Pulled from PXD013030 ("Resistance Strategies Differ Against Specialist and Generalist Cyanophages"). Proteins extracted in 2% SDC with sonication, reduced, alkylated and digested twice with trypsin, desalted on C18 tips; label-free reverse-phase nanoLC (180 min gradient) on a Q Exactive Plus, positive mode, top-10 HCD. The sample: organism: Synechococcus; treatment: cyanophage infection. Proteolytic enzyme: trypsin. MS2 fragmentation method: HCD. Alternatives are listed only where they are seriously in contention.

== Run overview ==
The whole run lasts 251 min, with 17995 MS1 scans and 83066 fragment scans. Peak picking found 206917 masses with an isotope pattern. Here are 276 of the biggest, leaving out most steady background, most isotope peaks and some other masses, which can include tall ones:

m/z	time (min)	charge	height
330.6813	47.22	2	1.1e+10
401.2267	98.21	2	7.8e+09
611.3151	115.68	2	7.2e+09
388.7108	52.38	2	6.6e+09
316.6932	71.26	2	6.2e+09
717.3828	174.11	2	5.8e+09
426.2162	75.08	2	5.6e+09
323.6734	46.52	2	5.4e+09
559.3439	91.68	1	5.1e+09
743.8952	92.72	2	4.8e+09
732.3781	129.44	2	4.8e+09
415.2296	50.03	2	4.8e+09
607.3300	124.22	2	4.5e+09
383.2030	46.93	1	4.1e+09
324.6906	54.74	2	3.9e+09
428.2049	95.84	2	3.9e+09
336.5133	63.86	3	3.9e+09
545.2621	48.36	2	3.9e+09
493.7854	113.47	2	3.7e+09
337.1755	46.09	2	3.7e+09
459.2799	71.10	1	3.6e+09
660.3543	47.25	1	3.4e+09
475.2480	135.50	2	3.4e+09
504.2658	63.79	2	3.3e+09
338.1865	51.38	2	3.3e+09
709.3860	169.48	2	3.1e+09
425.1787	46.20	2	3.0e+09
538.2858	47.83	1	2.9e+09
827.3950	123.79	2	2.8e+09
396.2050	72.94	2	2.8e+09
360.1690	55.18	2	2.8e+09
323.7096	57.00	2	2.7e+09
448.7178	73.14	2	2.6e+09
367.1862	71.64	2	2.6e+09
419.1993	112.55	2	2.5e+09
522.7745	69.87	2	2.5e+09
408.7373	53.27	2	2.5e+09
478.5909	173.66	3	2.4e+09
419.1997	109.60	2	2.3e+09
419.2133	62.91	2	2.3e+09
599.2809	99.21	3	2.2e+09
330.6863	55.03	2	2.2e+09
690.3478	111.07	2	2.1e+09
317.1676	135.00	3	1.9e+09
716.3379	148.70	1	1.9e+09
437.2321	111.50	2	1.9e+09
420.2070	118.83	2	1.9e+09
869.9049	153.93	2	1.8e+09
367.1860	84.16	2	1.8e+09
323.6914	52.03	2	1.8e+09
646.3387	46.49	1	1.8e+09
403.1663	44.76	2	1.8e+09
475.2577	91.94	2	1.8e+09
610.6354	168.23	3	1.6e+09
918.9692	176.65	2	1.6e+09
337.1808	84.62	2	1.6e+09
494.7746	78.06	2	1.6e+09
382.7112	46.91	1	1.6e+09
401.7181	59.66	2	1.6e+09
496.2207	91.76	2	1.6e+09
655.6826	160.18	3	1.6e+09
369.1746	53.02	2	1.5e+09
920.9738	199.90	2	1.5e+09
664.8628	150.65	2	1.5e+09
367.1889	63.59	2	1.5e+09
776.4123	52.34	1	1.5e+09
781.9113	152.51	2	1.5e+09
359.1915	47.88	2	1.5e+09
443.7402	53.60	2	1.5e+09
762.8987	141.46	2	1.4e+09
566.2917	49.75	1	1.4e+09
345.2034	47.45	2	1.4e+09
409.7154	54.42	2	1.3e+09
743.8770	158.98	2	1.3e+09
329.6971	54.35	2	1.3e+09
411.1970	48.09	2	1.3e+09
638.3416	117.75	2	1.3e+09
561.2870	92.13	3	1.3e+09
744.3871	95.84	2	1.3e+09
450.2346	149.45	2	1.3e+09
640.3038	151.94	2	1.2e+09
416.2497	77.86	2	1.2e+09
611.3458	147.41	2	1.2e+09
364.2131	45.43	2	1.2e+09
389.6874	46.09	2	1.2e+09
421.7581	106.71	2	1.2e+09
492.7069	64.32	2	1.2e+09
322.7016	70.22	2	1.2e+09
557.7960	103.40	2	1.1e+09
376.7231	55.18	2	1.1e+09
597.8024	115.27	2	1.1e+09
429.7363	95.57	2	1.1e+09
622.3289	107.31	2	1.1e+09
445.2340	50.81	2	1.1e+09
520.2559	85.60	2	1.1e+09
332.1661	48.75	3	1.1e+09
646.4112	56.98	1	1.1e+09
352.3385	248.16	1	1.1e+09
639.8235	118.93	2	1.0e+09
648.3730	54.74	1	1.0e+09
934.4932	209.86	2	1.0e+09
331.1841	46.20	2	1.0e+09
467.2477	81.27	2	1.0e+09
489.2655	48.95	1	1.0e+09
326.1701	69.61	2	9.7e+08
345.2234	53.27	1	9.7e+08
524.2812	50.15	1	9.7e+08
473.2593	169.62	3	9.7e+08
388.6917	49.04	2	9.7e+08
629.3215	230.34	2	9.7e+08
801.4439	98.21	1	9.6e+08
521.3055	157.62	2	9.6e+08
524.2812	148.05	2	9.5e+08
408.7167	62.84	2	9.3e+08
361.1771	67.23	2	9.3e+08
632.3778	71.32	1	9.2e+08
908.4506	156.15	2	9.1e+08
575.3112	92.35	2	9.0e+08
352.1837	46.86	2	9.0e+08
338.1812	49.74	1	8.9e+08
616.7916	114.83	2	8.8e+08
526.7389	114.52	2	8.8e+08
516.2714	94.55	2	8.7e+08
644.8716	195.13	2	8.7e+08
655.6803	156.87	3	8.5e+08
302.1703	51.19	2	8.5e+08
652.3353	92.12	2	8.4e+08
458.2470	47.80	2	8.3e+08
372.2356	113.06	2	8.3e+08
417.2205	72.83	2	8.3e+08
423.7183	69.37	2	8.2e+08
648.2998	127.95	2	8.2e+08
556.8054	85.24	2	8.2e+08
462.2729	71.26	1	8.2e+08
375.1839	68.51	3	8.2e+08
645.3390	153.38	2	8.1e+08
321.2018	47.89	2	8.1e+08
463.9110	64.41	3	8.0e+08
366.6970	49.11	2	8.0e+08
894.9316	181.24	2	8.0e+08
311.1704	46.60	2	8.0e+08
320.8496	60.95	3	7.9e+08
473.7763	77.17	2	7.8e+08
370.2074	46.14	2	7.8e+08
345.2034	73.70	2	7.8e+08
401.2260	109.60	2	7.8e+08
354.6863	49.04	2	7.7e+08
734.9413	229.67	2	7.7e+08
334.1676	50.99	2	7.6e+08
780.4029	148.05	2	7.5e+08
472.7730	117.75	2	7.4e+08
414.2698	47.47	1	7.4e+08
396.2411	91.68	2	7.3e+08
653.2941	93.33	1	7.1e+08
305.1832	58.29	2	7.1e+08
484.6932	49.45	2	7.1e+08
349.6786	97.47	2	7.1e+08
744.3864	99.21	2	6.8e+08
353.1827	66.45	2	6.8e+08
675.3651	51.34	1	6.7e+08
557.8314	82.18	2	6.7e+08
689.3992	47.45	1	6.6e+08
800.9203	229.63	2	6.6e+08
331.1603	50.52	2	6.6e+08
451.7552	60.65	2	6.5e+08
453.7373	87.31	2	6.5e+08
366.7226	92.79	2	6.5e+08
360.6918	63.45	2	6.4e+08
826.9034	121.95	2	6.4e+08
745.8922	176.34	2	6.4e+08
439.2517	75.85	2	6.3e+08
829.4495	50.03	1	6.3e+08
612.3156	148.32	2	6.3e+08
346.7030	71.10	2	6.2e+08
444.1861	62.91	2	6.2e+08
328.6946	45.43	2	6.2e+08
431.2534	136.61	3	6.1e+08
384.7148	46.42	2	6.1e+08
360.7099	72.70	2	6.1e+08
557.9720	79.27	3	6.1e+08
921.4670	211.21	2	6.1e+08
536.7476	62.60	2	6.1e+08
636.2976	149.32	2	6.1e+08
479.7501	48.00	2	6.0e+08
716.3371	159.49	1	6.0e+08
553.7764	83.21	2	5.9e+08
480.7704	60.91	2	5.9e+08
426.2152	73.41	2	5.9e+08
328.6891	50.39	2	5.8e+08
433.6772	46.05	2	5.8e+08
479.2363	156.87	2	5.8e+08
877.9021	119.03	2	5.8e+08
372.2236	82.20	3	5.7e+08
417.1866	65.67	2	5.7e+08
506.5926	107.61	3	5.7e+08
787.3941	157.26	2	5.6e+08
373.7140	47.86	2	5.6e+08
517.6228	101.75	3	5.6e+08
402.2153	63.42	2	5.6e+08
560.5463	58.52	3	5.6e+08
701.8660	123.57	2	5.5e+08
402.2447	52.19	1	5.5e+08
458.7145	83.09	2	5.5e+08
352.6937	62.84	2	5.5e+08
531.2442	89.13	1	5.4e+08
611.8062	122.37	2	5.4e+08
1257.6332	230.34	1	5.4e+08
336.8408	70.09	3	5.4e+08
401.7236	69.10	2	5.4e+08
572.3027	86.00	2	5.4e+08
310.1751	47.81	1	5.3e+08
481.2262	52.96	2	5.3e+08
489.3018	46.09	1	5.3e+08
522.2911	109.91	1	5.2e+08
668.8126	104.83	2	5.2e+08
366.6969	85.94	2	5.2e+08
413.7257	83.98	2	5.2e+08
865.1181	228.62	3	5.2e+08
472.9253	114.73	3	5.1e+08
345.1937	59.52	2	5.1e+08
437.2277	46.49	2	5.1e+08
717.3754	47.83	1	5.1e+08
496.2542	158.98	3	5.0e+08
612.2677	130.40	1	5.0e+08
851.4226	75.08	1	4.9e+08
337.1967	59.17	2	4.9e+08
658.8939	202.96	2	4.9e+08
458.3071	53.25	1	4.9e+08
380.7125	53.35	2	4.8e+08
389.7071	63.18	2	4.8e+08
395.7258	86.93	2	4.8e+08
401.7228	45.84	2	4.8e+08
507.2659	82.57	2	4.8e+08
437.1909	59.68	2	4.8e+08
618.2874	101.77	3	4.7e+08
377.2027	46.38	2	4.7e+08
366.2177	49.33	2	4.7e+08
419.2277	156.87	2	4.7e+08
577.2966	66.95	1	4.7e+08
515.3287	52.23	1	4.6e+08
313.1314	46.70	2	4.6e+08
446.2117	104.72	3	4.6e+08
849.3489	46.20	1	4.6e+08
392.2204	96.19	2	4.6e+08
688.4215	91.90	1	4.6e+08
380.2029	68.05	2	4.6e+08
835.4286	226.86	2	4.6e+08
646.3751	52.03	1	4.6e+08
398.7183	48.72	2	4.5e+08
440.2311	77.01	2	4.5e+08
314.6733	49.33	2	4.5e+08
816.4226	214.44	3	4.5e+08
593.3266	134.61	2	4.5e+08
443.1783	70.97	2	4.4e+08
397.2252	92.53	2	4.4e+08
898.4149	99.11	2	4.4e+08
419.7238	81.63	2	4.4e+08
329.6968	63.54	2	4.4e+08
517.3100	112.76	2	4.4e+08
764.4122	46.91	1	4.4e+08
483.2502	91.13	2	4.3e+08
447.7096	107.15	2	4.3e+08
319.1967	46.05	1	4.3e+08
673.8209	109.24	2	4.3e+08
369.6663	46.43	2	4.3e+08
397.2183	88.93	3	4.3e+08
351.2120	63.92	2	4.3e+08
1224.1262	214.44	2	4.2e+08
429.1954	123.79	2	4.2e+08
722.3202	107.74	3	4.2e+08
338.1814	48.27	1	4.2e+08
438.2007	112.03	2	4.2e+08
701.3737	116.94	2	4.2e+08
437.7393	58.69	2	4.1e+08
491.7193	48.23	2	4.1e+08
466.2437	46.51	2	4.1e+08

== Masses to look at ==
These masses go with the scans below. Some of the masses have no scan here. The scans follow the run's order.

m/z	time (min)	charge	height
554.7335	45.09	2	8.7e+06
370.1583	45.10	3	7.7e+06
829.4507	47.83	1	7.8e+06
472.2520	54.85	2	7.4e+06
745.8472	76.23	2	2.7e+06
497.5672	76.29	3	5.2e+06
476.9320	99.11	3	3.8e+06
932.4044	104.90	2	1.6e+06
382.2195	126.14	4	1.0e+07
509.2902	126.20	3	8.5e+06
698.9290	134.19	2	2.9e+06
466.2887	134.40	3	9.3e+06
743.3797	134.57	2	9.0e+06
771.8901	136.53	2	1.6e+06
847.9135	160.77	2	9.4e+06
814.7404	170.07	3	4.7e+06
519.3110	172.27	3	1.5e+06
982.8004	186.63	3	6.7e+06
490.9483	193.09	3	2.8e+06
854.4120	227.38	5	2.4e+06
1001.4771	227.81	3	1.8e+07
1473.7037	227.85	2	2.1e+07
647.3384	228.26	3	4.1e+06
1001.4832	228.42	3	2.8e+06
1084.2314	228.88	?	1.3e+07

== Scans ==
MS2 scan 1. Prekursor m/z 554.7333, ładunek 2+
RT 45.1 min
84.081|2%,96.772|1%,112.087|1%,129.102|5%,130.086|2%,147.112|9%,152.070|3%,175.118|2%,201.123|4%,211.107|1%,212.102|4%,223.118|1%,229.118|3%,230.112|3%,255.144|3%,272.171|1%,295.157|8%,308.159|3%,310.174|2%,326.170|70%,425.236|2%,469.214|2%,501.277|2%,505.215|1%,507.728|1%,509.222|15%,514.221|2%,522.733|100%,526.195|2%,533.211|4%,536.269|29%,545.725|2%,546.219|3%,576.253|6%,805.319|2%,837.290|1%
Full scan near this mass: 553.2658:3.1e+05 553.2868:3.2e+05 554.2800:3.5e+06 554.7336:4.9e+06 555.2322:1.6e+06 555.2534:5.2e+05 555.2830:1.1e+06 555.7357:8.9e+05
Fragment matches:
m/z 175.118: y1+ +R
m/z 272.171: y2+ +P
m/z 576.253: y5+ +GC[+57.0215]S
m/z 805.319: y7+ +ND
m/z 533.211: b4+
m/z 837.290: b7+ +GC[+57.0215]S
m/z 255.144: y2-NH3+
m/z 469.214: b4-CH4SO+
m/z 505.215: a4+
m/z 522.733: parent-CH4SO++
m/z 545.725: parent-H2O++
m/z 546.219: parent-NH3++
m/z 112.087: imm R-NH3
First choice: M[+15.9949]RNDGC[+57.0215]SPR
Probability correct: 80%

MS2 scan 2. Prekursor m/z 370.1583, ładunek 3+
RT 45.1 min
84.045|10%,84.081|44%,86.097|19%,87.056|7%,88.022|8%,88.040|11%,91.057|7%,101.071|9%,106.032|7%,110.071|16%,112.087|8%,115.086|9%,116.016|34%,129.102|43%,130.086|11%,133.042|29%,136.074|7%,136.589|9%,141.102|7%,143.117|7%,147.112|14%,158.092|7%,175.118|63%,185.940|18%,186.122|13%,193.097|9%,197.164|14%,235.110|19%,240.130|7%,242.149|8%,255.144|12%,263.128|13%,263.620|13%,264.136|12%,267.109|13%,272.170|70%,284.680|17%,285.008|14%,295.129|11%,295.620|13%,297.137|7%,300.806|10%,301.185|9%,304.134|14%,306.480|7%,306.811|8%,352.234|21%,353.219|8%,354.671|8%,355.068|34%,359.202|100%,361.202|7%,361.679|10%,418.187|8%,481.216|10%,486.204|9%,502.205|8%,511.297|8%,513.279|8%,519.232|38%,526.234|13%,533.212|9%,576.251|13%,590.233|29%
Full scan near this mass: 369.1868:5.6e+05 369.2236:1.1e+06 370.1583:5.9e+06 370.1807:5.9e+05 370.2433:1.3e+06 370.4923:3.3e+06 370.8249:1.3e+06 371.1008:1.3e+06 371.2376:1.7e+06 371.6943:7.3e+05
Fragment matches:
m/z 175.118: y1+ +R
m/z 272.170: y2+ +P
m/z 136.589: y2++
m/z 359.202: y3+ +S
m/z 519.232: y4+ +C[+57.0215]
m/z 576.251: y5+ +G
m/z 481.216: y8++ +RND
m/z 418.187: b3+ +M[+15.9949]RN
m/z 533.212: b4+ +D
m/z 267.109: b4++
m/z 590.233: b5+ +G
m/z 295.620: b5++
m/z 158.092: y1-NH3+
m/z 255.144: y2-NH3+
m/z 502.205: y4-NH3+
m/z 526.234: b5-CH4SO+
m/z 87.056: imm N
m/z 88.040: imm D
m/z 112.087: imm R-NH3
m/z 133.042: imm C(cam)
First choice: M[+15.9949]RNDGC[+57.0215]SPR
Probability correct: 99%

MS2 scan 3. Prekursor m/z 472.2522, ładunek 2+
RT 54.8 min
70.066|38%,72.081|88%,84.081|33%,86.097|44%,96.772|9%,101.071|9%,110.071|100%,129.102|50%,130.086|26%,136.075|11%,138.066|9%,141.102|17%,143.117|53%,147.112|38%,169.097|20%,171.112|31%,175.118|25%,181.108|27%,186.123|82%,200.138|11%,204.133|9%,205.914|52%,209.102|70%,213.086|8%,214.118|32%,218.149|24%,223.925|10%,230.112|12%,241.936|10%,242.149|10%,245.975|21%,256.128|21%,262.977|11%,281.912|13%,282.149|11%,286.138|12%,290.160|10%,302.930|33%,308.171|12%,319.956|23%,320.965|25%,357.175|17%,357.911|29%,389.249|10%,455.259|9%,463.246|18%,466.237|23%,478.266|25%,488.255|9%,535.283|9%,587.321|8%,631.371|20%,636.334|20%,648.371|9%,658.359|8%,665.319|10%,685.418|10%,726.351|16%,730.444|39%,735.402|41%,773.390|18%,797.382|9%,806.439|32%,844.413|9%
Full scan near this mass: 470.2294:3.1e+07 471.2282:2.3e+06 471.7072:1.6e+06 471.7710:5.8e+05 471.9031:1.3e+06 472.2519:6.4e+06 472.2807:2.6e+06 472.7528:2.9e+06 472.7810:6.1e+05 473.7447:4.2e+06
Fragment matches:
m/z 147.112: y1+ +K
m/z 218.149: y2+ +A
m/z 478.266: y4+ +PY
m/z 535.283: y5+ +G
m/z 636.334: y6+ +T
m/z 735.402: y7+ +V
m/z 806.439: y8+ +A
m/z 209.102: b2+ +HA
m/z 308.171: b3+ +V
m/z 466.237: b5+ +TG
m/z 282.149: b6++ +P
m/z 726.351: b7+ +Y
m/z 797.382: b8+ +A
m/z 129.102: y1-H2O+
m/z 130.086: y1-NH3+
m/z 200.138: y2-H2O+
m/z 290.160: b3-H2O+
m/z 181.108: a2+
m/z 463.246: parent-H2O++
m/z 143.117: AV-CO internal
m/z 171.112: AV internal
m/z 256.128: TGP internal
m/z 70.066: imm P
m/z 72.081: imm V
m/z 84.081: imm K-NH3
m/z 110.071: imm H
m/z 136.075: imm Y
First choice: HAVTGPYAK
Probability correct: 99%

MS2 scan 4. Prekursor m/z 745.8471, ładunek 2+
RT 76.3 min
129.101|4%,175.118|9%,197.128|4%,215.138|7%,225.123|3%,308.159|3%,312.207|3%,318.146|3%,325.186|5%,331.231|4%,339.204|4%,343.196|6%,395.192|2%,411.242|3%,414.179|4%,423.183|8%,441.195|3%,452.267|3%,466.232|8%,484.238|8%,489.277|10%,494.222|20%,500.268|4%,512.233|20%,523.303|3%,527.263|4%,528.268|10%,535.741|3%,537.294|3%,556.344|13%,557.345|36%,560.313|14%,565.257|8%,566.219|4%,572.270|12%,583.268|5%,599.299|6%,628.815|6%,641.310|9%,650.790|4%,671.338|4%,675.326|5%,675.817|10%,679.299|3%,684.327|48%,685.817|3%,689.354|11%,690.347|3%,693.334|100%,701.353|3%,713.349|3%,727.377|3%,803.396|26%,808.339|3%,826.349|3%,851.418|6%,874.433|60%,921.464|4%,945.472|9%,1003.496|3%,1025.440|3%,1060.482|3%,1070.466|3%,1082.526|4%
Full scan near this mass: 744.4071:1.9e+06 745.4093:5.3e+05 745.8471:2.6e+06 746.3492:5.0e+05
Fragment matches:
m/z 175.118: y1+ +R
m/z 489.277: y5+
m/z 560.313: y6+ +A
m/z 689.354: y7+ +E
m/z 803.396: y8+ +N
m/z 874.433: y9+ +A
m/z 945.472: y10+ +A
m/z 671.338: y7-H2O+
First choice: GELMDAANEAGSAVR
Probability correct: 99%

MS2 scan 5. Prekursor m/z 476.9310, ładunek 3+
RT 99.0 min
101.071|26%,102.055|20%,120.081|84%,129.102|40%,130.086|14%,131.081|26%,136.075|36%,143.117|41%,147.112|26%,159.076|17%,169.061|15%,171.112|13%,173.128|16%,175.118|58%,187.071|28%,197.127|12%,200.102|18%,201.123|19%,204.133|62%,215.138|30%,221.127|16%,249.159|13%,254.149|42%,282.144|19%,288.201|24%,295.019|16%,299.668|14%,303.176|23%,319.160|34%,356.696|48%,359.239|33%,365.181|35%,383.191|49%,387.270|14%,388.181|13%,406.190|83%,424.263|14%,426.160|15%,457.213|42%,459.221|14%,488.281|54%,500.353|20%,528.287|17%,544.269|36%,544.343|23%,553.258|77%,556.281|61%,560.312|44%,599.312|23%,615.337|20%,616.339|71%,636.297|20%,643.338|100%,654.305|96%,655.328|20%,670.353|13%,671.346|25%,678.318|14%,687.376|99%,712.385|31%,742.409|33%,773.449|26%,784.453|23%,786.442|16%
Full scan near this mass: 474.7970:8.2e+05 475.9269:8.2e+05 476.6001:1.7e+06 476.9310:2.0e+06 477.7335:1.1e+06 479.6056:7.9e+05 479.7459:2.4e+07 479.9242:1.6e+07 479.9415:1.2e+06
Fragment matches:
m/z 175.118: y1+ +R
m/z 288.201: y2+ +L
m/z 359.239: y3+ +A
m/z 488.281: y4+ +E
m/z 616.339: y5+ +Q
m/z 687.376: y6+ +A
m/z 786.442: y7+ +V
m/z 544.269: b5+
m/z 643.338: b6+ +V
m/z 742.409: b7+ +V
m/z 599.312: y5-NH3+
m/z 299.668: y5-H2O++
m/z 670.353: y6-NH3+
m/z 120.081: b2-H2O++
m/z 101.071: imm Q
m/z 102.055: imm E
First choice: KQASEVVAQEALR
Probability correct: 99%

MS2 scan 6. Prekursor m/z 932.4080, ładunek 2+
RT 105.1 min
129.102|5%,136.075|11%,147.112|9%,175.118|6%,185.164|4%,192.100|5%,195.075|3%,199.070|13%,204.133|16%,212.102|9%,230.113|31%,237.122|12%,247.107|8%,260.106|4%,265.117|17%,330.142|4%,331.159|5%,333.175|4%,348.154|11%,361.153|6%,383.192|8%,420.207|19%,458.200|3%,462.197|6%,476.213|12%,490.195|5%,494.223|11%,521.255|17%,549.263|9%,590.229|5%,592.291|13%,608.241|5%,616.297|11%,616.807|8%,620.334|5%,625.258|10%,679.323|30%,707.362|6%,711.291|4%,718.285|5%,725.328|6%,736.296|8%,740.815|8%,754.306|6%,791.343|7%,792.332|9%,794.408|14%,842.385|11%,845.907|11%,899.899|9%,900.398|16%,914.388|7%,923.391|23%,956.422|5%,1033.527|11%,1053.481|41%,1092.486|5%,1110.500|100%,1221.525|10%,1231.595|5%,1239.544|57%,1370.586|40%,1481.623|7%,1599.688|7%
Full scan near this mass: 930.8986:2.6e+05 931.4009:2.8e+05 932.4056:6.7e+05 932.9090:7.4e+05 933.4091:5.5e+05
Fragment matches:
m/z 147.112: y1+ +K
m/z 204.133: y2+ +G
m/z 333.175: y3+ +E
m/z 420.207: y4+ +S
m/z 521.255: y5+ +T
m/z 592.291: y6+ +A
m/z 679.323: y7+ +S
m/z 842.385: y8+ +Y
m/z 956.422: y9+ +N
m/z 1053.481: y10+ +P
m/z 1110.500: y11+ +G
m/z 1239.544: y12+ +E
m/z 1370.586: y13+ +M
m/z 1599.688: y15+ +TQ
m/z 265.117: b2+ +YT
m/z 494.223: b4+ +TQ
m/z 625.258: b5+ +M
m/z 754.306: b6+ +E
m/z 129.102: y1-H2O+
m/z 1092.486: y11-H2O+
m/z 1221.525: y12-H2O+
m/z 1481.623: y14-NH3+
m/z 740.815: y14-H2O++
m/z 791.343: y15-H2O++
m/z 247.107: b2-H2O+
m/z 348.154: b3-H2O+
m/z 476.213: b4-H2O+
m/z 608.241: b5-NH3+
m/z 736.296: b6-H2O+
m/z 237.122: a2+
m/z 923.391: parent-H2O++
m/z 212.102: PN internal
m/z 230.113: TQ internal
m/z 260.106: QM internal
m/z 331.159: TTQ internal
m/z 361.153: TQM internal
m/z 462.197: TTQM internal
m/z 490.195: TQME internal
m/z 136.075: imm Y
First choice: YTTQMEGPNYSATSEGK
Probability correct: 99%

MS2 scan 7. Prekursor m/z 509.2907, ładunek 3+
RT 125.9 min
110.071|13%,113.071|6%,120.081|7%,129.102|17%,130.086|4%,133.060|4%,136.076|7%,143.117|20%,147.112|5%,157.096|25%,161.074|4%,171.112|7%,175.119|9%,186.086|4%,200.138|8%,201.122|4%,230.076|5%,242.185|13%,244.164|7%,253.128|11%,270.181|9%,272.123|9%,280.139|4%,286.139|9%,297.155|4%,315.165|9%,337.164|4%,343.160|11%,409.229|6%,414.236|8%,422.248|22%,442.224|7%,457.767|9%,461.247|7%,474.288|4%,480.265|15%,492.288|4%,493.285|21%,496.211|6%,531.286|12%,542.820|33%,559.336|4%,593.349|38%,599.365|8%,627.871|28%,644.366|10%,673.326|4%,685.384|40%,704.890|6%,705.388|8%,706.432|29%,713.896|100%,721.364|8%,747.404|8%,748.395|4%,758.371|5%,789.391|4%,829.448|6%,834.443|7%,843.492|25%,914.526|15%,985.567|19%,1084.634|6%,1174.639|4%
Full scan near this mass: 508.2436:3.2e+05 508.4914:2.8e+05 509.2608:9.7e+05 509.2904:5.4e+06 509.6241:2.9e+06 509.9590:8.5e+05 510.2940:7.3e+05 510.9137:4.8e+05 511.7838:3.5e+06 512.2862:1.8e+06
Fragment matches:
m/z 253.128: y2+ +PH
m/z 409.229: y3+ +R
m/z 480.265: y4+ +A
m/z 593.349: y5+ +I
m/z 706.432: y6+ +I
m/z 843.492: y7+ +H
m/z 422.248: y7++
m/z 914.526: y8+ +A
m/z 457.767: y8++
m/z 985.567: y9+ +A
m/z 493.285: y9++
m/z 1084.634: y10+ +V
m/z 542.820: y10++
m/z 599.365: y11++ +L
m/z 627.871: y12++ +G
m/z 685.384: y13++ +D
m/z 713.896: y14++ +G
m/z 157.096: b2+ +VG
m/z 272.123: b3+ +D
m/z 442.224: b5+ +GL
m/z 704.890: y14-H2O++
m/z 705.388: y14-NH3++
m/z 129.102: a2+
m/z 414.236: a5+
m/z 143.117: GL-CO internal
m/z 171.112: GL internal
m/z 230.076: GDG internal
m/z 270.181: GLV internal
m/z 280.139: AAH internal
m/z 286.139: DGL internal
m/z 343.160: GDGL internal
m/z 110.071: imm H
First choice: VGDGLVAAHIIARPH
Probability correct: 99%

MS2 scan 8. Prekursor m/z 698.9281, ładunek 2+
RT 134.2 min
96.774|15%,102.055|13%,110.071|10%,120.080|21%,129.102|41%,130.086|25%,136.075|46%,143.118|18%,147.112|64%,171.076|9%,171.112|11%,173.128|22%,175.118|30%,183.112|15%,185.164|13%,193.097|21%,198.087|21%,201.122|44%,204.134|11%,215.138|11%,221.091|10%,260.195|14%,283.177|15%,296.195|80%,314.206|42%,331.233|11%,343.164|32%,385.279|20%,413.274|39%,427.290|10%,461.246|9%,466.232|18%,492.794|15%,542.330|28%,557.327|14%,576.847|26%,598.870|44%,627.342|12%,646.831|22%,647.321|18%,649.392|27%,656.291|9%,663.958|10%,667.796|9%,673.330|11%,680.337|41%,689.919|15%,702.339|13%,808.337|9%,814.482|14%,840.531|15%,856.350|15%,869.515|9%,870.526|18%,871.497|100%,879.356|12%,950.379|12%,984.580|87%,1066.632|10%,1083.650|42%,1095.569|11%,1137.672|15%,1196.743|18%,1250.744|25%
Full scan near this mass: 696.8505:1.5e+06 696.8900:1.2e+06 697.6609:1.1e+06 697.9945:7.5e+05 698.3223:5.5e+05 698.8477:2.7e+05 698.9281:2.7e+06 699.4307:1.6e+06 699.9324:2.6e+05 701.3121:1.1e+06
Fragment matches:
m/z 147.112: y1+ +K
m/z 260.195: y2+ +I
m/z 331.233: y3+ +A
m/z 557.327: y5+ +PE
m/z 814.482: y7+ +TR
m/z 871.497: y8+ +G
m/z 984.580: y9+ +L
m/z 492.794: y9++
m/z 1083.650: y10+ +V
m/z 542.330: y10++
m/z 1196.743: y11+ +I
m/z 598.870: y11++
m/z 649.392: y12++ +T
m/z 201.122: b2+ +VT
m/z 314.206: b3+ +I
m/z 413.274: b4+ +V
m/z 840.531: b8+
m/z 1066.632: b10+ +PE
m/z 1250.744: b12+ +AI
m/z 129.102: y1-H2O+
m/z 130.086: y1-NH3+
m/z 183.112: b2-H2O+
m/z 296.195: b3-H2O+
m/z 173.128: a2+
m/z 385.279: a4+
m/z 689.919: parent-H2O++
m/z 143.118: LG-CO internal
m/z 171.112: LG internal
m/z 215.138: TI internal
m/z 427.290: TIVL internal
m/z 102.055: imm E
First choice: VTIVLGTRPEAIK
Probability correct: 99%

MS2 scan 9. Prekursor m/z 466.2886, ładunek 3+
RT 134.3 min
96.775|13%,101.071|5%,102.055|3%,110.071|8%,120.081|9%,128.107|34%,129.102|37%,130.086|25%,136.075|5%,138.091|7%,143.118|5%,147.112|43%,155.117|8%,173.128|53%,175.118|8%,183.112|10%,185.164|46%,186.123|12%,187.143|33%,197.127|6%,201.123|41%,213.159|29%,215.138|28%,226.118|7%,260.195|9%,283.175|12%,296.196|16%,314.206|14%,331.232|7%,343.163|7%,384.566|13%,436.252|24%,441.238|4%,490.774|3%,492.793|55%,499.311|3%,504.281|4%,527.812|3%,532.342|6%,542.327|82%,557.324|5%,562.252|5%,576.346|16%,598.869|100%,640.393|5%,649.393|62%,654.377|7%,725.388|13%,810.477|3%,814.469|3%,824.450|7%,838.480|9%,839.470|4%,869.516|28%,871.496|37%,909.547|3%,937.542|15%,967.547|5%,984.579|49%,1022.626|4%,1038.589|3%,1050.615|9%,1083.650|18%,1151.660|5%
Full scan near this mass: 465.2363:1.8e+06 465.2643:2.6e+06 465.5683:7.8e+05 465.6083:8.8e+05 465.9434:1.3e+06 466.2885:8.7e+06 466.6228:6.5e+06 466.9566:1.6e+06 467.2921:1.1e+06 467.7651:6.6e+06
The same neutral mass as scan 8, in a different charge state and at about the same time. The peaks in common include that scan's y7+, y8+, y9+, y9++, y10+, y10++, y11++ and y12++.
Fragment matches:
m/z 147.112: y1+ +K
m/z 260.195: y2+ +I
m/z 331.232: y3+ +A
m/z 557.324: y5+ +PE
m/z 814.469: y7+ +TR
m/z 871.496: y8+ +G
m/z 436.252: y8++
m/z 984.579: y9+ +L
m/z 492.793: y9++
m/z 1083.650: y10+ +V
m/z 542.327: y10++
m/z 598.869: y11++ +I
m/z 649.393: y12++ +T
m/z 201.123: b2+ +VT
m/z 314.206: b3+ +I
m/z 129.102: y1-H2O+
m/z 130.086: y1-NH3+
m/z 967.547: y9-NH3+
m/z 640.393: y12-H2O++
m/z 183.112: b2-H2O+
m/z 296.196: b3-H2O+
m/z 173.128: a2+
m/z 185.164: IV-CO internal
m/z 187.143: TI-CO internal
m/z 197.127: TI-H2O internal
m/z 213.159: IV internal
m/z 215.138: TI internal
m/z 102.055: imm E
First choice: VTIVLGTRPEAIK
Probability correct: 99%

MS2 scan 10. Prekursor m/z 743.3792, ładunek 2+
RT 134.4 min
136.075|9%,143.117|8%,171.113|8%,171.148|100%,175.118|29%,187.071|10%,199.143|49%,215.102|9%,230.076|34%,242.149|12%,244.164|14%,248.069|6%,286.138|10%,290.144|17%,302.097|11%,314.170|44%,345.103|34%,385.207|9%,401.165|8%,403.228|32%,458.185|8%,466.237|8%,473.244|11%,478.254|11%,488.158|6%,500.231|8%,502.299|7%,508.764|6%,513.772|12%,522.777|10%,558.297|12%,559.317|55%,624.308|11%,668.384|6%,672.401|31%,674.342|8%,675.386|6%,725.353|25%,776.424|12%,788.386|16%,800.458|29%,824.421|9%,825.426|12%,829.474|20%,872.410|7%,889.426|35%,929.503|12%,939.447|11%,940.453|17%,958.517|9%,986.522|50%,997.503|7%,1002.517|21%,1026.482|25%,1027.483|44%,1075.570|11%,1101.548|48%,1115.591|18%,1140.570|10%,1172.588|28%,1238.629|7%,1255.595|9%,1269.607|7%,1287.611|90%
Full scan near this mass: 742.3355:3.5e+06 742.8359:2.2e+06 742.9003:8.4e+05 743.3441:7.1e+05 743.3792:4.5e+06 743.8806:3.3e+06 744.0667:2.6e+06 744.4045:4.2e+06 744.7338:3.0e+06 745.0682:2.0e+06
Fragment matches:
m/z 175.118: y1+ +R
m/z 290.144: y2+ +D
m/z 403.228: y3+ +I
m/z 502.299: y4+ +V
m/z 559.317: y5+ +G
m/z 672.401: y6+ +L
m/z 800.458: y7+ +Q
m/z 929.503: y8+ +E
m/z 986.522: y9+ +G
m/z 1101.548: y10+ +D
m/z 1172.588: y11+ +A
m/z 1287.611: y12+ +D
m/z 199.143: b2+ +VV
m/z 314.170: b3+ +D
m/z 385.207: b4+ +A
m/z 500.231: b5+ +D
m/z 1269.607: y12-H2O+
m/z 171.148: a2+
m/z 143.117: LG-CO internal
m/z 171.113: LG internal
m/z 187.071: DA internal
m/z 215.102: VD internal
m/z 242.149: QL internal
m/z 286.138: VDA internal
m/z 302.097: DAD internal
m/z 401.165: VDAD internal
First choice: VVDADGEQLGVIDR
Probability correct: 99%

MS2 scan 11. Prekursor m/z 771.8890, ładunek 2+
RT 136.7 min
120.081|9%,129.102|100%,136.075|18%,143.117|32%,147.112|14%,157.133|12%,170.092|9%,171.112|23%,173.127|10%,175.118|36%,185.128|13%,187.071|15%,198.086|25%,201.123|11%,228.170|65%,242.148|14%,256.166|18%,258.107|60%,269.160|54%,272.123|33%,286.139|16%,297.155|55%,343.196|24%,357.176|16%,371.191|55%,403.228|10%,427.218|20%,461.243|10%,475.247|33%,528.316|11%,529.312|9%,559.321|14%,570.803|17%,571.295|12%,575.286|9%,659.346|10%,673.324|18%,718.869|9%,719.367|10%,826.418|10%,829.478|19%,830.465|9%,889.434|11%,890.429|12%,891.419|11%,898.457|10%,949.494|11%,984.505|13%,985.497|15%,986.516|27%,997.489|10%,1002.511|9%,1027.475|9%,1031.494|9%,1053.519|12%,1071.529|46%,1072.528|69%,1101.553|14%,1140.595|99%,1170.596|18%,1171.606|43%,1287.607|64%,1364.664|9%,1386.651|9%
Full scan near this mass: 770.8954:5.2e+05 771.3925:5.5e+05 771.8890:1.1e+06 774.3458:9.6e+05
Relative to scan 10, this peptide measures about 57.02 Da heavier. Recurring here: that scan's y1+, y3+, y5+, y9+, y10+ and y12+. Moved by the same mass: scan 10's b2+ to 256.166, b3+ to 371.191.
Fragment matches:
m/z 175.118: y1+ +R
m/z 403.228: y3+ +ID
m/z 559.321: y5+ +GV
m/z 986.516: y9+
m/z 1101.553: y10+ +D
m/z 1287.607: y12+ +DA
m/z 256.166: b2+ +[+57.0215]-VV
m/z 371.191: b3+ +D
m/z 129.102: a1+
m/z 228.170: a2+
m/z 343.196: a3+
m/z 286.139: VDA internal
First choice: [+57.0215]-VVDADGEQLGVIDR
Probability correct: 70%

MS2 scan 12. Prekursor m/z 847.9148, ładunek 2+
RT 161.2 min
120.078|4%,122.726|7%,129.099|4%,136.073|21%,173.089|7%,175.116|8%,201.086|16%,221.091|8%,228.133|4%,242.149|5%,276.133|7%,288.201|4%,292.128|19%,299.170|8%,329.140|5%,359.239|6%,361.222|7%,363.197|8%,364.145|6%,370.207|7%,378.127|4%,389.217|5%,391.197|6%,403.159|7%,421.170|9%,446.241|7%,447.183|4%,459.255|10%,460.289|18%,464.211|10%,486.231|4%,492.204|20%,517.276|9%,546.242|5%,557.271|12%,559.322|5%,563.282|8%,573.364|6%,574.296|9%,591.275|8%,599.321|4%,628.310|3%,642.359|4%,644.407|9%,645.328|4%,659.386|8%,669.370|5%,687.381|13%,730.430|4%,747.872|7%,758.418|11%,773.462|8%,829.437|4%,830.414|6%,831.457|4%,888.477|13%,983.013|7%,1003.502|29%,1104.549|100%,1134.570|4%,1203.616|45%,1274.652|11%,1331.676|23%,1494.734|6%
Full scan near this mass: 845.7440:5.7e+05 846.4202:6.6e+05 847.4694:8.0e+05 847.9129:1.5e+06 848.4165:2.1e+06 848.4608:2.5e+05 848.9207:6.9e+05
Fragment matches:
m/z 175.116: y1+ +R
m/z 288.201: y2+ +L
m/z 359.239: y3+ +A
m/z 460.289: y4+ +T
m/z 573.364: y5+ +I
m/z 644.407: y6+ +A
m/z 888.477: y8+ +DE
m/z 1003.502: y9+ +D
m/z 1104.549: y10+ +T
m/z 1203.616: y11+ +V
m/z 1274.652: y12+ +A
m/z 1331.676: y13+ +G
m/z 1494.734: y14+ +Y
m/z 747.872: y14++
m/z 201.086: b2+ +AE
m/z 364.145: b3+ +Y
m/z 421.170: b4+ +G
m/z 492.204: b5+ +A
m/z 591.275: b6+ +V
m/z 403.159: b4-H2O+
m/z 173.089: a2+
m/z 464.211: a5+
m/z 563.282: a6+
m/z 221.091: YG internal
m/z 228.133: GAV internal
m/z 292.128: YGA internal
m/z 391.197: YGAV internal
m/z 136.073: imm Y
First choice: AEYGAVTDDEAITALR
Probability correct: 99%

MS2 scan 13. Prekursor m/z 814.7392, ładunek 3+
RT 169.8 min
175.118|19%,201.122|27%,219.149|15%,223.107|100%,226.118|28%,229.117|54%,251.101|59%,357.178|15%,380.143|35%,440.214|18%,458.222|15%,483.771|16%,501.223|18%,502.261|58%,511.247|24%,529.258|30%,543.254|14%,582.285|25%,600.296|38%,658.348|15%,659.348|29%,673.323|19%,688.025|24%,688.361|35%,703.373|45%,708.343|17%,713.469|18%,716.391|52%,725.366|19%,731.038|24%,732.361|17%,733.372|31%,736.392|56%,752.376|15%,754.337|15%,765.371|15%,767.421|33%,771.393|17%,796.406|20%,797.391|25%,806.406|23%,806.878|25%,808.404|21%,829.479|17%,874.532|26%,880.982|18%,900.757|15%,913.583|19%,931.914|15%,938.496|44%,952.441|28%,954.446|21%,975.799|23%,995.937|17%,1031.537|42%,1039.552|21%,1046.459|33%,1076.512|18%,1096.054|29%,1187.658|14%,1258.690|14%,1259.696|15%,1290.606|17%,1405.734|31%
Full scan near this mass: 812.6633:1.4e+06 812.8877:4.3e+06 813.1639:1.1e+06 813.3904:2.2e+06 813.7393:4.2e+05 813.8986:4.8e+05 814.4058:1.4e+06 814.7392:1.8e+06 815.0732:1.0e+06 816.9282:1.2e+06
Fragment matches:
m/z 502.261: y5+
m/z 716.391: y7+ +TL
m/z 829.479: y8+ +I
m/z 483.771: y9++ +H
m/z 1405.734: y13+
m/z 703.373: y13++
m/z 767.421: y14++ +K
m/z 880.982: y16++ +NI
m/z 938.496: y17++ +D
m/z 1031.537: y18++ +W
m/z 688.025: y18+++
m/z 1096.054: y19++ +E
m/z 731.038: y19+++
m/z 251.101: b2+ +SY
m/z 380.143: b3+ +E
m/z 806.878: b13++
m/z 223.107: a2+
m/z 808.404: parent-H2O+++
m/z 440.214: PQVD internal
m/z 688.361: y18+++ isotope
First choice: SYEWDNIKPQVDHITLPSGNK with an M+1 precursor
Probability correct: 99%

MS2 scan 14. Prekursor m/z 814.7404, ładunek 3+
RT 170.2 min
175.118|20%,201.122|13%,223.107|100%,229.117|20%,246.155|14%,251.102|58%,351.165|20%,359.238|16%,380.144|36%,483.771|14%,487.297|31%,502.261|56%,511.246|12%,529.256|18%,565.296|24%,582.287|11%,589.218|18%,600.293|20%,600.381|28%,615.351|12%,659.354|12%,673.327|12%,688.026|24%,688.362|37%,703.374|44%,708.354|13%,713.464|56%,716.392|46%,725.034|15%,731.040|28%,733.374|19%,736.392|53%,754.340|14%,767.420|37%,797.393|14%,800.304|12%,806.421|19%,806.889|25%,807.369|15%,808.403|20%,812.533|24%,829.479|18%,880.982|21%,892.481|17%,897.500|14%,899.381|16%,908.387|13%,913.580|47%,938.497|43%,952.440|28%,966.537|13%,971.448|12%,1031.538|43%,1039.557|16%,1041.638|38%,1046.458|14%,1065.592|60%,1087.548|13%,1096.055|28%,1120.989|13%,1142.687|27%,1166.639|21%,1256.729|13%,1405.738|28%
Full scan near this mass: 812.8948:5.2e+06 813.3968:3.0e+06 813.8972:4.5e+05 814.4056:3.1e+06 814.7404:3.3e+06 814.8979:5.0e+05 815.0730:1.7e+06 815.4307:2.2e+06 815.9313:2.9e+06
Fragment matches:
m/z 502.261: y5+
m/z 615.351: y6+ +L
m/z 716.392: y7+ +T
m/z 829.479: y8+ +I
m/z 966.537: y9+ +H
m/z 483.771: y9++
m/z 1405.738: y13+
m/z 703.374: y13++
m/z 767.420: y14++ +K
m/z 880.982: y16++ +NI
m/z 938.497: y17++ +D
m/z 1031.538: y18++ +W
m/z 688.026: y18+++
m/z 1096.055: y19++ +E
m/z 731.040: y19+++
m/z 251.102: b2+ +SY
m/z 380.144: b3+ +E
m/z 1087.548: y19-NH3++
m/z 223.107: a2+
m/z 808.403: parent-H2O+++
m/z 688.362: y18+++ isotope
First choice: SYEWDNIKPQVDHITLPSGNK with an M+1 precursor
Probability correct: 99%

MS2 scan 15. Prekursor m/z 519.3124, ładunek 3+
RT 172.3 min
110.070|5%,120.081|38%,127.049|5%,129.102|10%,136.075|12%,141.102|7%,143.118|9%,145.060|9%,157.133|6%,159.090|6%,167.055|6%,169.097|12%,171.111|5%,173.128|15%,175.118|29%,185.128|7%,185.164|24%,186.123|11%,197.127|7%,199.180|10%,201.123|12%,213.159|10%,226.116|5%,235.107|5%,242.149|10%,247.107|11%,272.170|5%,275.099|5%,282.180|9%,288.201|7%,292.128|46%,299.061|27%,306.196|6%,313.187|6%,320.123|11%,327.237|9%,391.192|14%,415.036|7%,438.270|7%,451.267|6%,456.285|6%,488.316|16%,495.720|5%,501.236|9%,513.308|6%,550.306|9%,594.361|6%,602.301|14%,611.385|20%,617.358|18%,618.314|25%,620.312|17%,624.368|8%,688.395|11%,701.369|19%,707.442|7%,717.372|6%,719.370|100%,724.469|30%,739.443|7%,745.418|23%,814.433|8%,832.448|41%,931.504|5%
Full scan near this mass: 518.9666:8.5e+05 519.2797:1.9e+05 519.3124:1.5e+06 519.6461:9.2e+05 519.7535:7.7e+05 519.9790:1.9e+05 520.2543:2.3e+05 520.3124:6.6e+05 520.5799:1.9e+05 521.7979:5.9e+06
Fragment matches:
m/z 175.118: y1+ +R
m/z 391.192: y3+ +SE
m/z 618.314: y5+ +VQ
m/z 719.370: y6+ +T
m/z 832.448: y7+ +L
m/z 171.111: b1+ +[+57.0215]-L
m/z 611.385: b5+
m/z 306.196: b5++
m/z 724.469: b6+ +L
m/z 501.236: y4-H2O+
m/z 814.433: y7-H2O+
m/z 282.180: b2-NH3+
m/z 141.102: b2-H2O++
m/z 594.361: b5-NH3+
m/z 707.442: b6-NH3+
m/z 143.118: a1+
m/z 513.308: parent-H2O+++
m/z 157.133: LA-CO internal
m/z 173.128: TV-CO internal
m/z 185.128: LA internal
m/z 201.123: TV internal
m/z 242.149: QL internal
m/z 313.187: LAQ internal
First choice: [+57.0215]-LKLAQLLTVQSER
Probability correct: 60%
Alternative assignments: LK[+57.0215]LAQLLTVQSER 25%
Localization is not certain.

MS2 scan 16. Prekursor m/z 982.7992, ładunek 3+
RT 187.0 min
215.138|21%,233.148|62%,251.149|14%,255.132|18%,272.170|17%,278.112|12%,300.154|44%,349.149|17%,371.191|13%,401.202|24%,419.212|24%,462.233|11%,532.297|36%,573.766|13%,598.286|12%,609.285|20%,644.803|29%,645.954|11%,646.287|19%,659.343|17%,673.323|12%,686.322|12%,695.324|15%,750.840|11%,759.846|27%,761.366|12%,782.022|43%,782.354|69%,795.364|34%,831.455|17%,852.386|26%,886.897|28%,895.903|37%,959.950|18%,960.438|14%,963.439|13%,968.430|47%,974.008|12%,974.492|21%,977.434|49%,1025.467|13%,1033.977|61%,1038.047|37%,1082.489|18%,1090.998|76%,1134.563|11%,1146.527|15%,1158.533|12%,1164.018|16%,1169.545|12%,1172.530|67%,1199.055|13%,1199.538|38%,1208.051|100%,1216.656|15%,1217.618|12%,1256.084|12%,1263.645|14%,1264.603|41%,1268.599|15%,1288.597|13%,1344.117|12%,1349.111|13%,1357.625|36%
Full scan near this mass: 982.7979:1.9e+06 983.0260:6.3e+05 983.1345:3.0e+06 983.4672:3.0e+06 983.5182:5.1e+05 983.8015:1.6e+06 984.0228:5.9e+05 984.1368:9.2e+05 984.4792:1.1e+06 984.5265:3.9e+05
Fragment matches:
m/z 233.148: y2+ +LT
m/z 419.212: y4+ +N[+0.9840]A
m/z 532.297: y5+ +I
m/z 251.149: b2+ +HI
m/z 1146.527: b11+
m/z 573.766: b11++
m/z 609.285: b12++ +A
m/z 1288.597: b13+ +A
m/z 644.803: b13++
m/z 695.324: b14++ +T
m/z 759.846: b15++ +E
m/z 795.364: b16++ +A
m/z 852.386: b17++ +N
m/z 895.903: b18++ +S
m/z 977.434: b19++ +Y
m/z 1033.977: b20++ +I
m/z 1090.998: b21++ +N
m/z 1172.530: b22++ +Y
m/z 1208.051: b23++ +A
m/z 1357.625: b26++ +IN[+0.9840]A
m/z 215.138: y2-H2O+
m/z 401.202: y4-H2O+
m/z 686.322: b14-H2O++
m/z 750.840: b15-H2O++
m/z 886.897: b18-H2O++
m/z 968.430: b19-H2O++
m/z 1025.467: b20-NH3++
m/z 1082.489: b21-NH3++
m/z 1164.018: b22-NH3++
m/z 1256.084: b24-NH3++
m/z 1349.111: b26-NH3++
m/z 278.112: NY internal
m/z 300.154: AIN[+0.9840] internal
m/z 349.149: NYA internal
m/z 371.191: AIN[+0.9840]A internal
m/z 462.233: INYA internal
First choice: HIQSNHGLSGDAATEANSYINYAIN[+0.9840]ALT
Probability correct: 95%

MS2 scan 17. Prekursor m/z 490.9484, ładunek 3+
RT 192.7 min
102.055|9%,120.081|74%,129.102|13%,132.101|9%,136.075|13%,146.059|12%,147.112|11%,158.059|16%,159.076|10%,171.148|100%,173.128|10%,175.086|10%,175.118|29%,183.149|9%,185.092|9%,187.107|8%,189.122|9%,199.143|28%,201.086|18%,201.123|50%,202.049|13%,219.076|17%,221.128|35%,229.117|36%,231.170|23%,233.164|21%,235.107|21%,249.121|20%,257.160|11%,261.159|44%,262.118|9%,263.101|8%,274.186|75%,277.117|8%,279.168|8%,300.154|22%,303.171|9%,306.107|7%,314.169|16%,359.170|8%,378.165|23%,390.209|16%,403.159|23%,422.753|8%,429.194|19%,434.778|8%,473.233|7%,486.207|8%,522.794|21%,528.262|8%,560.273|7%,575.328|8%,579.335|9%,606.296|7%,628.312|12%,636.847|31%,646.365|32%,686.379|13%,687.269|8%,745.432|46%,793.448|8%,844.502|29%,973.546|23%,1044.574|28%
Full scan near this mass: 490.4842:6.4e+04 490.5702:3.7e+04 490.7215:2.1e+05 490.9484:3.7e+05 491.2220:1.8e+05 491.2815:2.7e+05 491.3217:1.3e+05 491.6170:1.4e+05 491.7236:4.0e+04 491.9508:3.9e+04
Fragment matches:
m/z 147.112: y1+ +K
m/z 575.328: y4+ +KNW
m/z 646.365: y5+ +A
m/z 745.432: y6+ +V
m/z 844.502: y7+ +V
m/z 422.753: y7++
m/z 973.546: y8+ +E
m/z 1044.574: y9+ +A
m/z 522.794: y9++
m/z 579.335: y10++ +L
m/z 636.847: y11++ +D
m/z 686.379: y12++ +V
m/z 199.143: b2+ +VV
m/z 314.169: b3+ +D
m/z 129.102: y1-H2O+
m/z 171.148: a2+
m/z 300.154: DLA internal
m/z 429.194: DLAE internal
m/z 102.055: imm E
First choice: VVDLAEVVAKNWK
Probability correct: 99%

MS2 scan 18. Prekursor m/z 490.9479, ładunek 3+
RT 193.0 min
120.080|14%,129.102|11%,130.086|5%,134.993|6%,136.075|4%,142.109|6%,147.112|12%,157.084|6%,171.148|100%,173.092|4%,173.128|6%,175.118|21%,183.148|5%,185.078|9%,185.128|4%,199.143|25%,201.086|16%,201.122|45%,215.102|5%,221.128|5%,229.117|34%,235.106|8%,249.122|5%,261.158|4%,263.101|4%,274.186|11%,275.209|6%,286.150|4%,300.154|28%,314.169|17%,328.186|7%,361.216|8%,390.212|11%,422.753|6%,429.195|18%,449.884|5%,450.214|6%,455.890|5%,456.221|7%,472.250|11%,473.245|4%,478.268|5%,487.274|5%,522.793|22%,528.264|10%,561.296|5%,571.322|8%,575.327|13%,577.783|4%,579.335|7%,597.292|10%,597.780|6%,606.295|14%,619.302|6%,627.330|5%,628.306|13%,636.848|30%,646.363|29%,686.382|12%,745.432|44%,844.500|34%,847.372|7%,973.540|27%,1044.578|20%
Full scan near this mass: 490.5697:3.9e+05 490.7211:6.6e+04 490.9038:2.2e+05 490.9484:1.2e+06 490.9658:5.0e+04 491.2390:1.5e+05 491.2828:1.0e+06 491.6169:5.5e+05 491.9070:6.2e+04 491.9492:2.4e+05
Same precursor as scan 17 and at about the same time. Recurring here: that scan's y7+, y7++, y8+, y9+, y9++, y10++, y11++ and y12++.
Fragment matches:
m/z 147.112: y1+ +K
m/z 575.327: y4+ +KNW
m/z 646.363: y5+ +A
m/z 745.432: y6+ +V
m/z 844.500: y7+ +V
m/z 422.753: y7++
m/z 973.540: y8+ +E
m/z 487.274: y8++
m/z 1044.578: y9+ +A
m/z 522.793: y9++
m/z 579.335: y10++ +L
m/z 636.848: y11++ +D
m/z 686.382: y12++ +V
m/z 199.143: b2+ +VV
m/z 314.169: b3+ +D
m/z 627.330: b6+ +LAE
m/z 129.102: y1-H2O+
m/z 130.086: y1-NH3+
m/z 478.268: y8-H2O++
m/z 171.148: a2+
m/z 173.092: AE-CO internal
m/z 185.128: LA internal
m/z 201.086: AE internal
m/z 201.122: DL-CO internal
m/z 215.102: VD internal
m/z 229.117: DL internal
m/z 300.154: DLA internal
m/z 328.186: VDL internal
m/z 429.195: DLAE internal
First choice: VVDLAEVVAKNWK
Probability correct: 99%

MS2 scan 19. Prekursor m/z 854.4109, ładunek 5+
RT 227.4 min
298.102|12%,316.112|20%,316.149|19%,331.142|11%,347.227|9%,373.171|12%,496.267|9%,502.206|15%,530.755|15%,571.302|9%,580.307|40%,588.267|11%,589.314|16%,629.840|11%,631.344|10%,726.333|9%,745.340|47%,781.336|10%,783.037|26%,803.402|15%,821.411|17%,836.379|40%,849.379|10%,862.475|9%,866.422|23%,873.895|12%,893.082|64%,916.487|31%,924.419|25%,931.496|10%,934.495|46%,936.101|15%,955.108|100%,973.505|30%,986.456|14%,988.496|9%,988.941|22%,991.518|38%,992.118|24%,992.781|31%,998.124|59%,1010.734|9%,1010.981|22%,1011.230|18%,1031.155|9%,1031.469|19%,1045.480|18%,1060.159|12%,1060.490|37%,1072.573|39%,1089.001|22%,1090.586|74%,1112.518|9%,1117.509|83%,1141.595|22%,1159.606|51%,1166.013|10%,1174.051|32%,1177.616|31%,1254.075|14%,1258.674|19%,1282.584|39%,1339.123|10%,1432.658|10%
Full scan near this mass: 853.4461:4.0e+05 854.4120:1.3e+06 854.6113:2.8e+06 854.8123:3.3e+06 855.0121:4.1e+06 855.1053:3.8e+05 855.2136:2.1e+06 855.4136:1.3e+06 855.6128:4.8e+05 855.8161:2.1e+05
Fragment matches: none made
First choice: no peptide assigned

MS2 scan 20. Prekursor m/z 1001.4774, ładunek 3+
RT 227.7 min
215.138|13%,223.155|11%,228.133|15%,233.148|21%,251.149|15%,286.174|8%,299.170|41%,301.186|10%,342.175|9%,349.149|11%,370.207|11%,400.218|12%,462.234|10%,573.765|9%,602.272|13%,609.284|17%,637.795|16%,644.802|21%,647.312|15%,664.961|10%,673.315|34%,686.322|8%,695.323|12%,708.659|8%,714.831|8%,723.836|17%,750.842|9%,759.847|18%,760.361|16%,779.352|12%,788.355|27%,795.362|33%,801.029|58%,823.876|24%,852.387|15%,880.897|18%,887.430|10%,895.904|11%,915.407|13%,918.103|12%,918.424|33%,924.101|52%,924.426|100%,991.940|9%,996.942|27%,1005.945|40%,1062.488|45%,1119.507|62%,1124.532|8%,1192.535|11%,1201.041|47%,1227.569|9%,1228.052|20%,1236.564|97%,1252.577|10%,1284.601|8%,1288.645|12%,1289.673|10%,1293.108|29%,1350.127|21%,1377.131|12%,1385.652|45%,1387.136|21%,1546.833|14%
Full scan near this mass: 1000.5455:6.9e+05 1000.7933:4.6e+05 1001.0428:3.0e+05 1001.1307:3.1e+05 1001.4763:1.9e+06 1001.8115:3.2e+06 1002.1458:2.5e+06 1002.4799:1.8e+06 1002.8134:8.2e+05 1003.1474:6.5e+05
Fragment matches:
m/z 233.148: y2+ +LT
m/z 251.149: b2+ +HI
m/z 602.272: b11++
m/z 637.795: b12++ +A
m/z 673.315: b13++ +A
m/z 723.836: b14++ +T
m/z 788.355: b15++ +E
m/z 823.876: b16++ +A
m/z 880.897: b17++ +N
m/z 1005.945: b19++ +SY
m/z 1062.488: b20++ +I
m/z 1119.507: b21++ +N
m/z 1201.041: b22++ +Y
m/z 1236.564: b23++ +A
m/z 1293.108: b24++ +I
m/z 1350.127: b25++ +N
m/z 1385.652: b26++ +A
m/z 215.138: y2-H2O+
m/z 286.174: y3-H2O+
m/z 400.218: y4-H2O+
m/z 714.831: b14-H2O++
m/z 779.352: b15-H2O++
m/z 915.407: b18-H2O++
m/z 996.942: b19-H2O++
m/z 1192.535: b22-NH3++
m/z 1228.052: b23-NH3++
m/z 1284.601: b24-NH3++
m/z 1377.131: b26-NH3++
m/z 223.155: a2+
m/z 228.133: IN internal
m/z 299.170: AIN internal
m/z 349.149: NYA internal
m/z 370.207: AINA internal
m/z 462.234: INYA internal
First choice: HIQSNH[+57.0215]GLSGDAATEANSYINYAINALT
Probability correct: 25%
Alternative assignments: HIQSNHGLSGD[+57.0215]AATEANSYINYAINALT 15%; HIQSNHGLSGDAATE[+57.0215]ANSYINYAINALT 15%
Localization is not certain.

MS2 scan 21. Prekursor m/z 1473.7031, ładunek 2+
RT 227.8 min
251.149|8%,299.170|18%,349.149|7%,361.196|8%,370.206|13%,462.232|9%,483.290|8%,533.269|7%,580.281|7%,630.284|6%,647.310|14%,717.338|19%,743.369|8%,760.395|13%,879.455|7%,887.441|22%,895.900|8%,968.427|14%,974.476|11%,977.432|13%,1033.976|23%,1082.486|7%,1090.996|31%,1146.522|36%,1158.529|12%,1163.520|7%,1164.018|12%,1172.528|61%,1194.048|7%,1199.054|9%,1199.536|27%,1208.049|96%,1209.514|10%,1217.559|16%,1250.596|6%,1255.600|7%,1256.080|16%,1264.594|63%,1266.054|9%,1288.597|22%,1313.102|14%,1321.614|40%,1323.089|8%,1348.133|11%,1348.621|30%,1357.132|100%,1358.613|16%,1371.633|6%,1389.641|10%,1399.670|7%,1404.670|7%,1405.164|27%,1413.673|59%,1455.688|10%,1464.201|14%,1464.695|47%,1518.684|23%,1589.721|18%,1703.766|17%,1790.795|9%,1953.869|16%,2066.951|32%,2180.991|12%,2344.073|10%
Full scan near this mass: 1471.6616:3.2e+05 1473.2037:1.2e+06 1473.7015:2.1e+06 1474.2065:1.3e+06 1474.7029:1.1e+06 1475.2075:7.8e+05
Fragment matches:
m/z 879.455: y8+
m/z 1348.133: y26++
m/z 1404.670: y27++ +I
m/z 251.149: b2+ +HI
m/z 580.281: b5+ +QSN
m/z 717.338: b6+ +H
m/z 887.441: b8+ +GL
m/z 974.476: b9+ +S
m/z 1146.522: b11+ +GD
m/z 1217.559: b12+ +A
m/z 1288.597: b13+ +A
m/z 1389.641: b14+ +T
m/z 1518.684: b15+ +E
m/z 1589.721: b16+ +A
m/z 1703.766: b17+ +N
m/z 1790.795: b18+ +S
m/z 895.900: b18++
m/z 1953.869: b19+ +Y
m/z 977.432: b19++
m/z 2066.951: b20+ +I
m/z 1033.976: b20++
m/z 2180.991: b21+ +N
m/z 1090.996: b21++
m/z 2344.073: b22+ +Y
m/z 1172.528: b22++
m/z 1208.049: b23++ +A
m/z 1264.594: b24++ +I
m/z 1321.614: b25++ +N
m/z 1357.132: b26++ +A
m/z 1413.673: b27++ +L
m/z 361.196: b3-H2O+
m/z 1199.536: b12-H2O+
m/z 1371.633: b14-H2O+
m/z 968.427: b19-H2O++
m/z 1082.486: b21-NH3++
m/z 1163.520: b22-H2O++
m/z 1164.018: b22-NH3++
m/z 1199.054: b23-H2O++
m/z 1256.080: b24-NH3++
m/z 1313.102: b25-NH3++
m/z 1348.621: b26-NH3++
m/z 1405.164: b27-NH3++
m/z 1464.201: parent-H2O++
m/z 1464.695: parent-NH3++
m/z 299.170: AIN internal
m/z 349.149: NYA internal
m/z 370.206: AINA internal
m/z 462.232: INYA internal
First choice: HIQSNHGLSGDAATEANSYINYAINALT with an M+1 precursor
Probability correct: 99%

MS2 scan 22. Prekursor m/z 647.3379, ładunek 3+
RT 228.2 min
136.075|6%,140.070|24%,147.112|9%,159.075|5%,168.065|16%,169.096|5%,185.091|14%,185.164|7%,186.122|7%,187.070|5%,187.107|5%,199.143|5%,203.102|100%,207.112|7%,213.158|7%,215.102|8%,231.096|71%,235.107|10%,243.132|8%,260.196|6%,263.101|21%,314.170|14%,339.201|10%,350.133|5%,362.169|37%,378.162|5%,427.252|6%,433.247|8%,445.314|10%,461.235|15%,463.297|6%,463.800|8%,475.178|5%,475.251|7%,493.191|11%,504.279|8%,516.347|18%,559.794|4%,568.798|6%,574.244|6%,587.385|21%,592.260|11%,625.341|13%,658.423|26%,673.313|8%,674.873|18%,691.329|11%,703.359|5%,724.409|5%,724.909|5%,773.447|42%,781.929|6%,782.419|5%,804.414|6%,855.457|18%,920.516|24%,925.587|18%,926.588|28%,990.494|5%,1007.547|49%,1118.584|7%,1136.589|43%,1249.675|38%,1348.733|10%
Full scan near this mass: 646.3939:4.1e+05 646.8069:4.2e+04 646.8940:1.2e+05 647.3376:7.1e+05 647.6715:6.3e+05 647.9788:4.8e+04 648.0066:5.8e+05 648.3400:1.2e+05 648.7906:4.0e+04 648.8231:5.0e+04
Fragment matches:
m/z 147.112: y1+ +K
m/z 260.196: y2+ +I
m/z 445.314: y3+ +K[+57.0215]
m/z 516.347: y4+ +A
m/z 587.385: y5+ +A
m/z 658.423: y6+ +A
m/z 773.447: y7+ +D
m/z 920.516: y8+ +F
m/z 1007.547: y9+ +S
m/z 504.279: y9++
m/z 1136.589: y10+ +E
m/z 568.798: y10++
m/z 1249.675: y11+ +L
m/z 625.341: y11++
m/z 1348.733: y12+ +V
m/z 674.873: y12++
m/z 724.409: y13++ +V
m/z 781.929: y14++ +D
m/z 855.457: y15++ +F
m/z 231.096: b2+ +TE
m/z 378.162: b3+ +F
m/z 493.191: b4+ +D
m/z 592.260: b5+ +V
m/z 691.329: b6+ +V
m/z 804.414: b7+ +L
m/z 1118.584: y10-H2O+
m/z 559.794: y10-H2O++
m/z 475.178: b4-H2O+
m/z 574.244: b5-H2O+
m/z 673.313: b6-H2O+
m/z 203.102: a2+
m/z 159.075: DA-CO internal
m/z 185.164: VL-CO internal
m/z 187.070: DA internal
m/z 187.107: DV-CO internal
m/z 199.143: VV internal
m/z 207.112: SF-CO internal
m/z 213.158: VL internal
m/z 215.102: DV internal
m/z 235.107: SF internal
m/z 243.132: LE internal
m/z 263.101: FD internal
m/z 314.170: DVV internal
m/z 350.133: SFD internal
m/z 362.169: FDV internal
m/z 427.252: DVVL internal
m/z 461.235: FDVV internal
m/z 724.909: y13++ isotope
First choice: TEFDVVLESFDAAAK[+57.0215]IK
Probability correct: 85%

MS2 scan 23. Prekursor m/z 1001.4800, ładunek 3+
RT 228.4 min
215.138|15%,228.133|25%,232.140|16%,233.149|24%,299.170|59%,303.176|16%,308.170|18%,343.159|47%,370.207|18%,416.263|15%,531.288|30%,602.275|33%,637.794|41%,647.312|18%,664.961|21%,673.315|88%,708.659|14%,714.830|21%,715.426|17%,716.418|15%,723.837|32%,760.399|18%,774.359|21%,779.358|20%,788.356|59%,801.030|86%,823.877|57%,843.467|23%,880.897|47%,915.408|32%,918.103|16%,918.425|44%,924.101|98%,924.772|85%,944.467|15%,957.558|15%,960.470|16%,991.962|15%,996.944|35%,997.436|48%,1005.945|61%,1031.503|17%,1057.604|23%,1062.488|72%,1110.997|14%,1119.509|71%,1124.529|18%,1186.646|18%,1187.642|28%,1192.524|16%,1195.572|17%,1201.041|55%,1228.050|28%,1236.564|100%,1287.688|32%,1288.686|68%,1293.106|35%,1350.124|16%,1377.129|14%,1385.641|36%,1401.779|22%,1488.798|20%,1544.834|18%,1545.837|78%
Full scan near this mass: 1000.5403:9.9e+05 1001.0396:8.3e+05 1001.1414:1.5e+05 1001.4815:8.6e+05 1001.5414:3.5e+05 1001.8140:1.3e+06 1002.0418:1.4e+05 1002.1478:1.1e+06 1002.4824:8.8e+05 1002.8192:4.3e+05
Fragment matches:
m/z 233.149: y2+ +LT
m/z 308.170: b2+ +H[+57.0215]I
m/z 774.359: b6+
m/z 944.467: b8+ +GL
m/z 1031.503: b9+ +S
m/z 602.275: b11++ +GD
m/z 637.794: b12++ +A
m/z 673.315: b13++ +A
m/z 723.837: b14++ +T
m/z 788.356: b15++ +E
m/z 823.877: b16++ +A
m/z 880.897: b17++ +N
m/z 1005.945: b19++ +SY
m/z 1062.488: b20++ +I
m/z 1119.509: b21++ +N
m/z 1201.041: b22++ +Y
m/z 1236.564: b23++ +A
m/z 1293.106: b24++ +I
m/z 1350.124: b25++ +N
m/z 1385.641: b26++ +A
m/z 215.138: y2-H2O+
m/z 714.830: b14-H2O++
m/z 779.358: b15-H2O++
m/z 915.408: b18-H2O++
m/z 996.944: b19-H2O++
m/z 997.436: b19-NH3++
m/z 1110.997: b21-NH3++
m/z 1192.524: b22-NH3++
m/z 1228.050: b23-NH3++
m/z 1377.129: b26-NH3++
m/z 228.133: IN internal
m/z 299.170: AIN internal
m/z 370.207: AINA internal
First choice: H[+57.0215]IQSNHGLSGDAATEANSYINYAINALT
Probability correct: 65%

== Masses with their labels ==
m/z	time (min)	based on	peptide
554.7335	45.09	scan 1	M[+15.9949]RNDGC[+57.0215]SPR (uncertain)
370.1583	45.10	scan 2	M[+15.9949]RNDGC[+57.0215]SPR
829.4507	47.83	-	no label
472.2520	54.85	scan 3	HAVTGPYAK
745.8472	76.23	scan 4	GELMDAANEAGSAVR
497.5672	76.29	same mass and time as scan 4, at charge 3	GELMDAANEAGSAVR
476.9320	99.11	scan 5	KQASEVVAQEALR
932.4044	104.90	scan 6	YTTQMEGPNYSATSEGK
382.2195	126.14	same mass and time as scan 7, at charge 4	VGDGLVAAHIIARPH
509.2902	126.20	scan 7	VGDGLVAAHIIARPH
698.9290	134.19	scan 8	VTIVLGTRPEAIK
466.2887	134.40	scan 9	VTIVLGTRPEAIK
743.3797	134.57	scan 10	VVDADGEQLGVIDR
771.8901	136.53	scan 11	[+57.0215]-VVDADGEQLGVIDR (uncertain)
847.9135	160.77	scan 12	AEYGAVTDDEAITALR
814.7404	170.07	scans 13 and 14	SYEWDNIKPQVDHITLPSGNK with an M+1 precursor
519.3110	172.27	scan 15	[+57.0215]-LKLAQLLTVQSER (site uncertain)
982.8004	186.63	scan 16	HIQSNHGLSGDAATEANSYINYAIN[+0.9840]ALT
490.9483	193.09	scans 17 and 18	VVDLAEVVAKNWK
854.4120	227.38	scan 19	no label
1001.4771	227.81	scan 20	HIQSNH[+57.0215]GLSGDAATEANSYINYAINALT (only a guess)
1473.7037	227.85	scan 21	HIQSNHGLSGDAATEANSYINYAINALT with an M+1 precursor
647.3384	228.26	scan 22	TEFDVVLESFDAAAK[+57.0215]IK
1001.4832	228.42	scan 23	H[+57.0215]IQSNHGLSGDAATEANSYINYAINALT (uncertain)
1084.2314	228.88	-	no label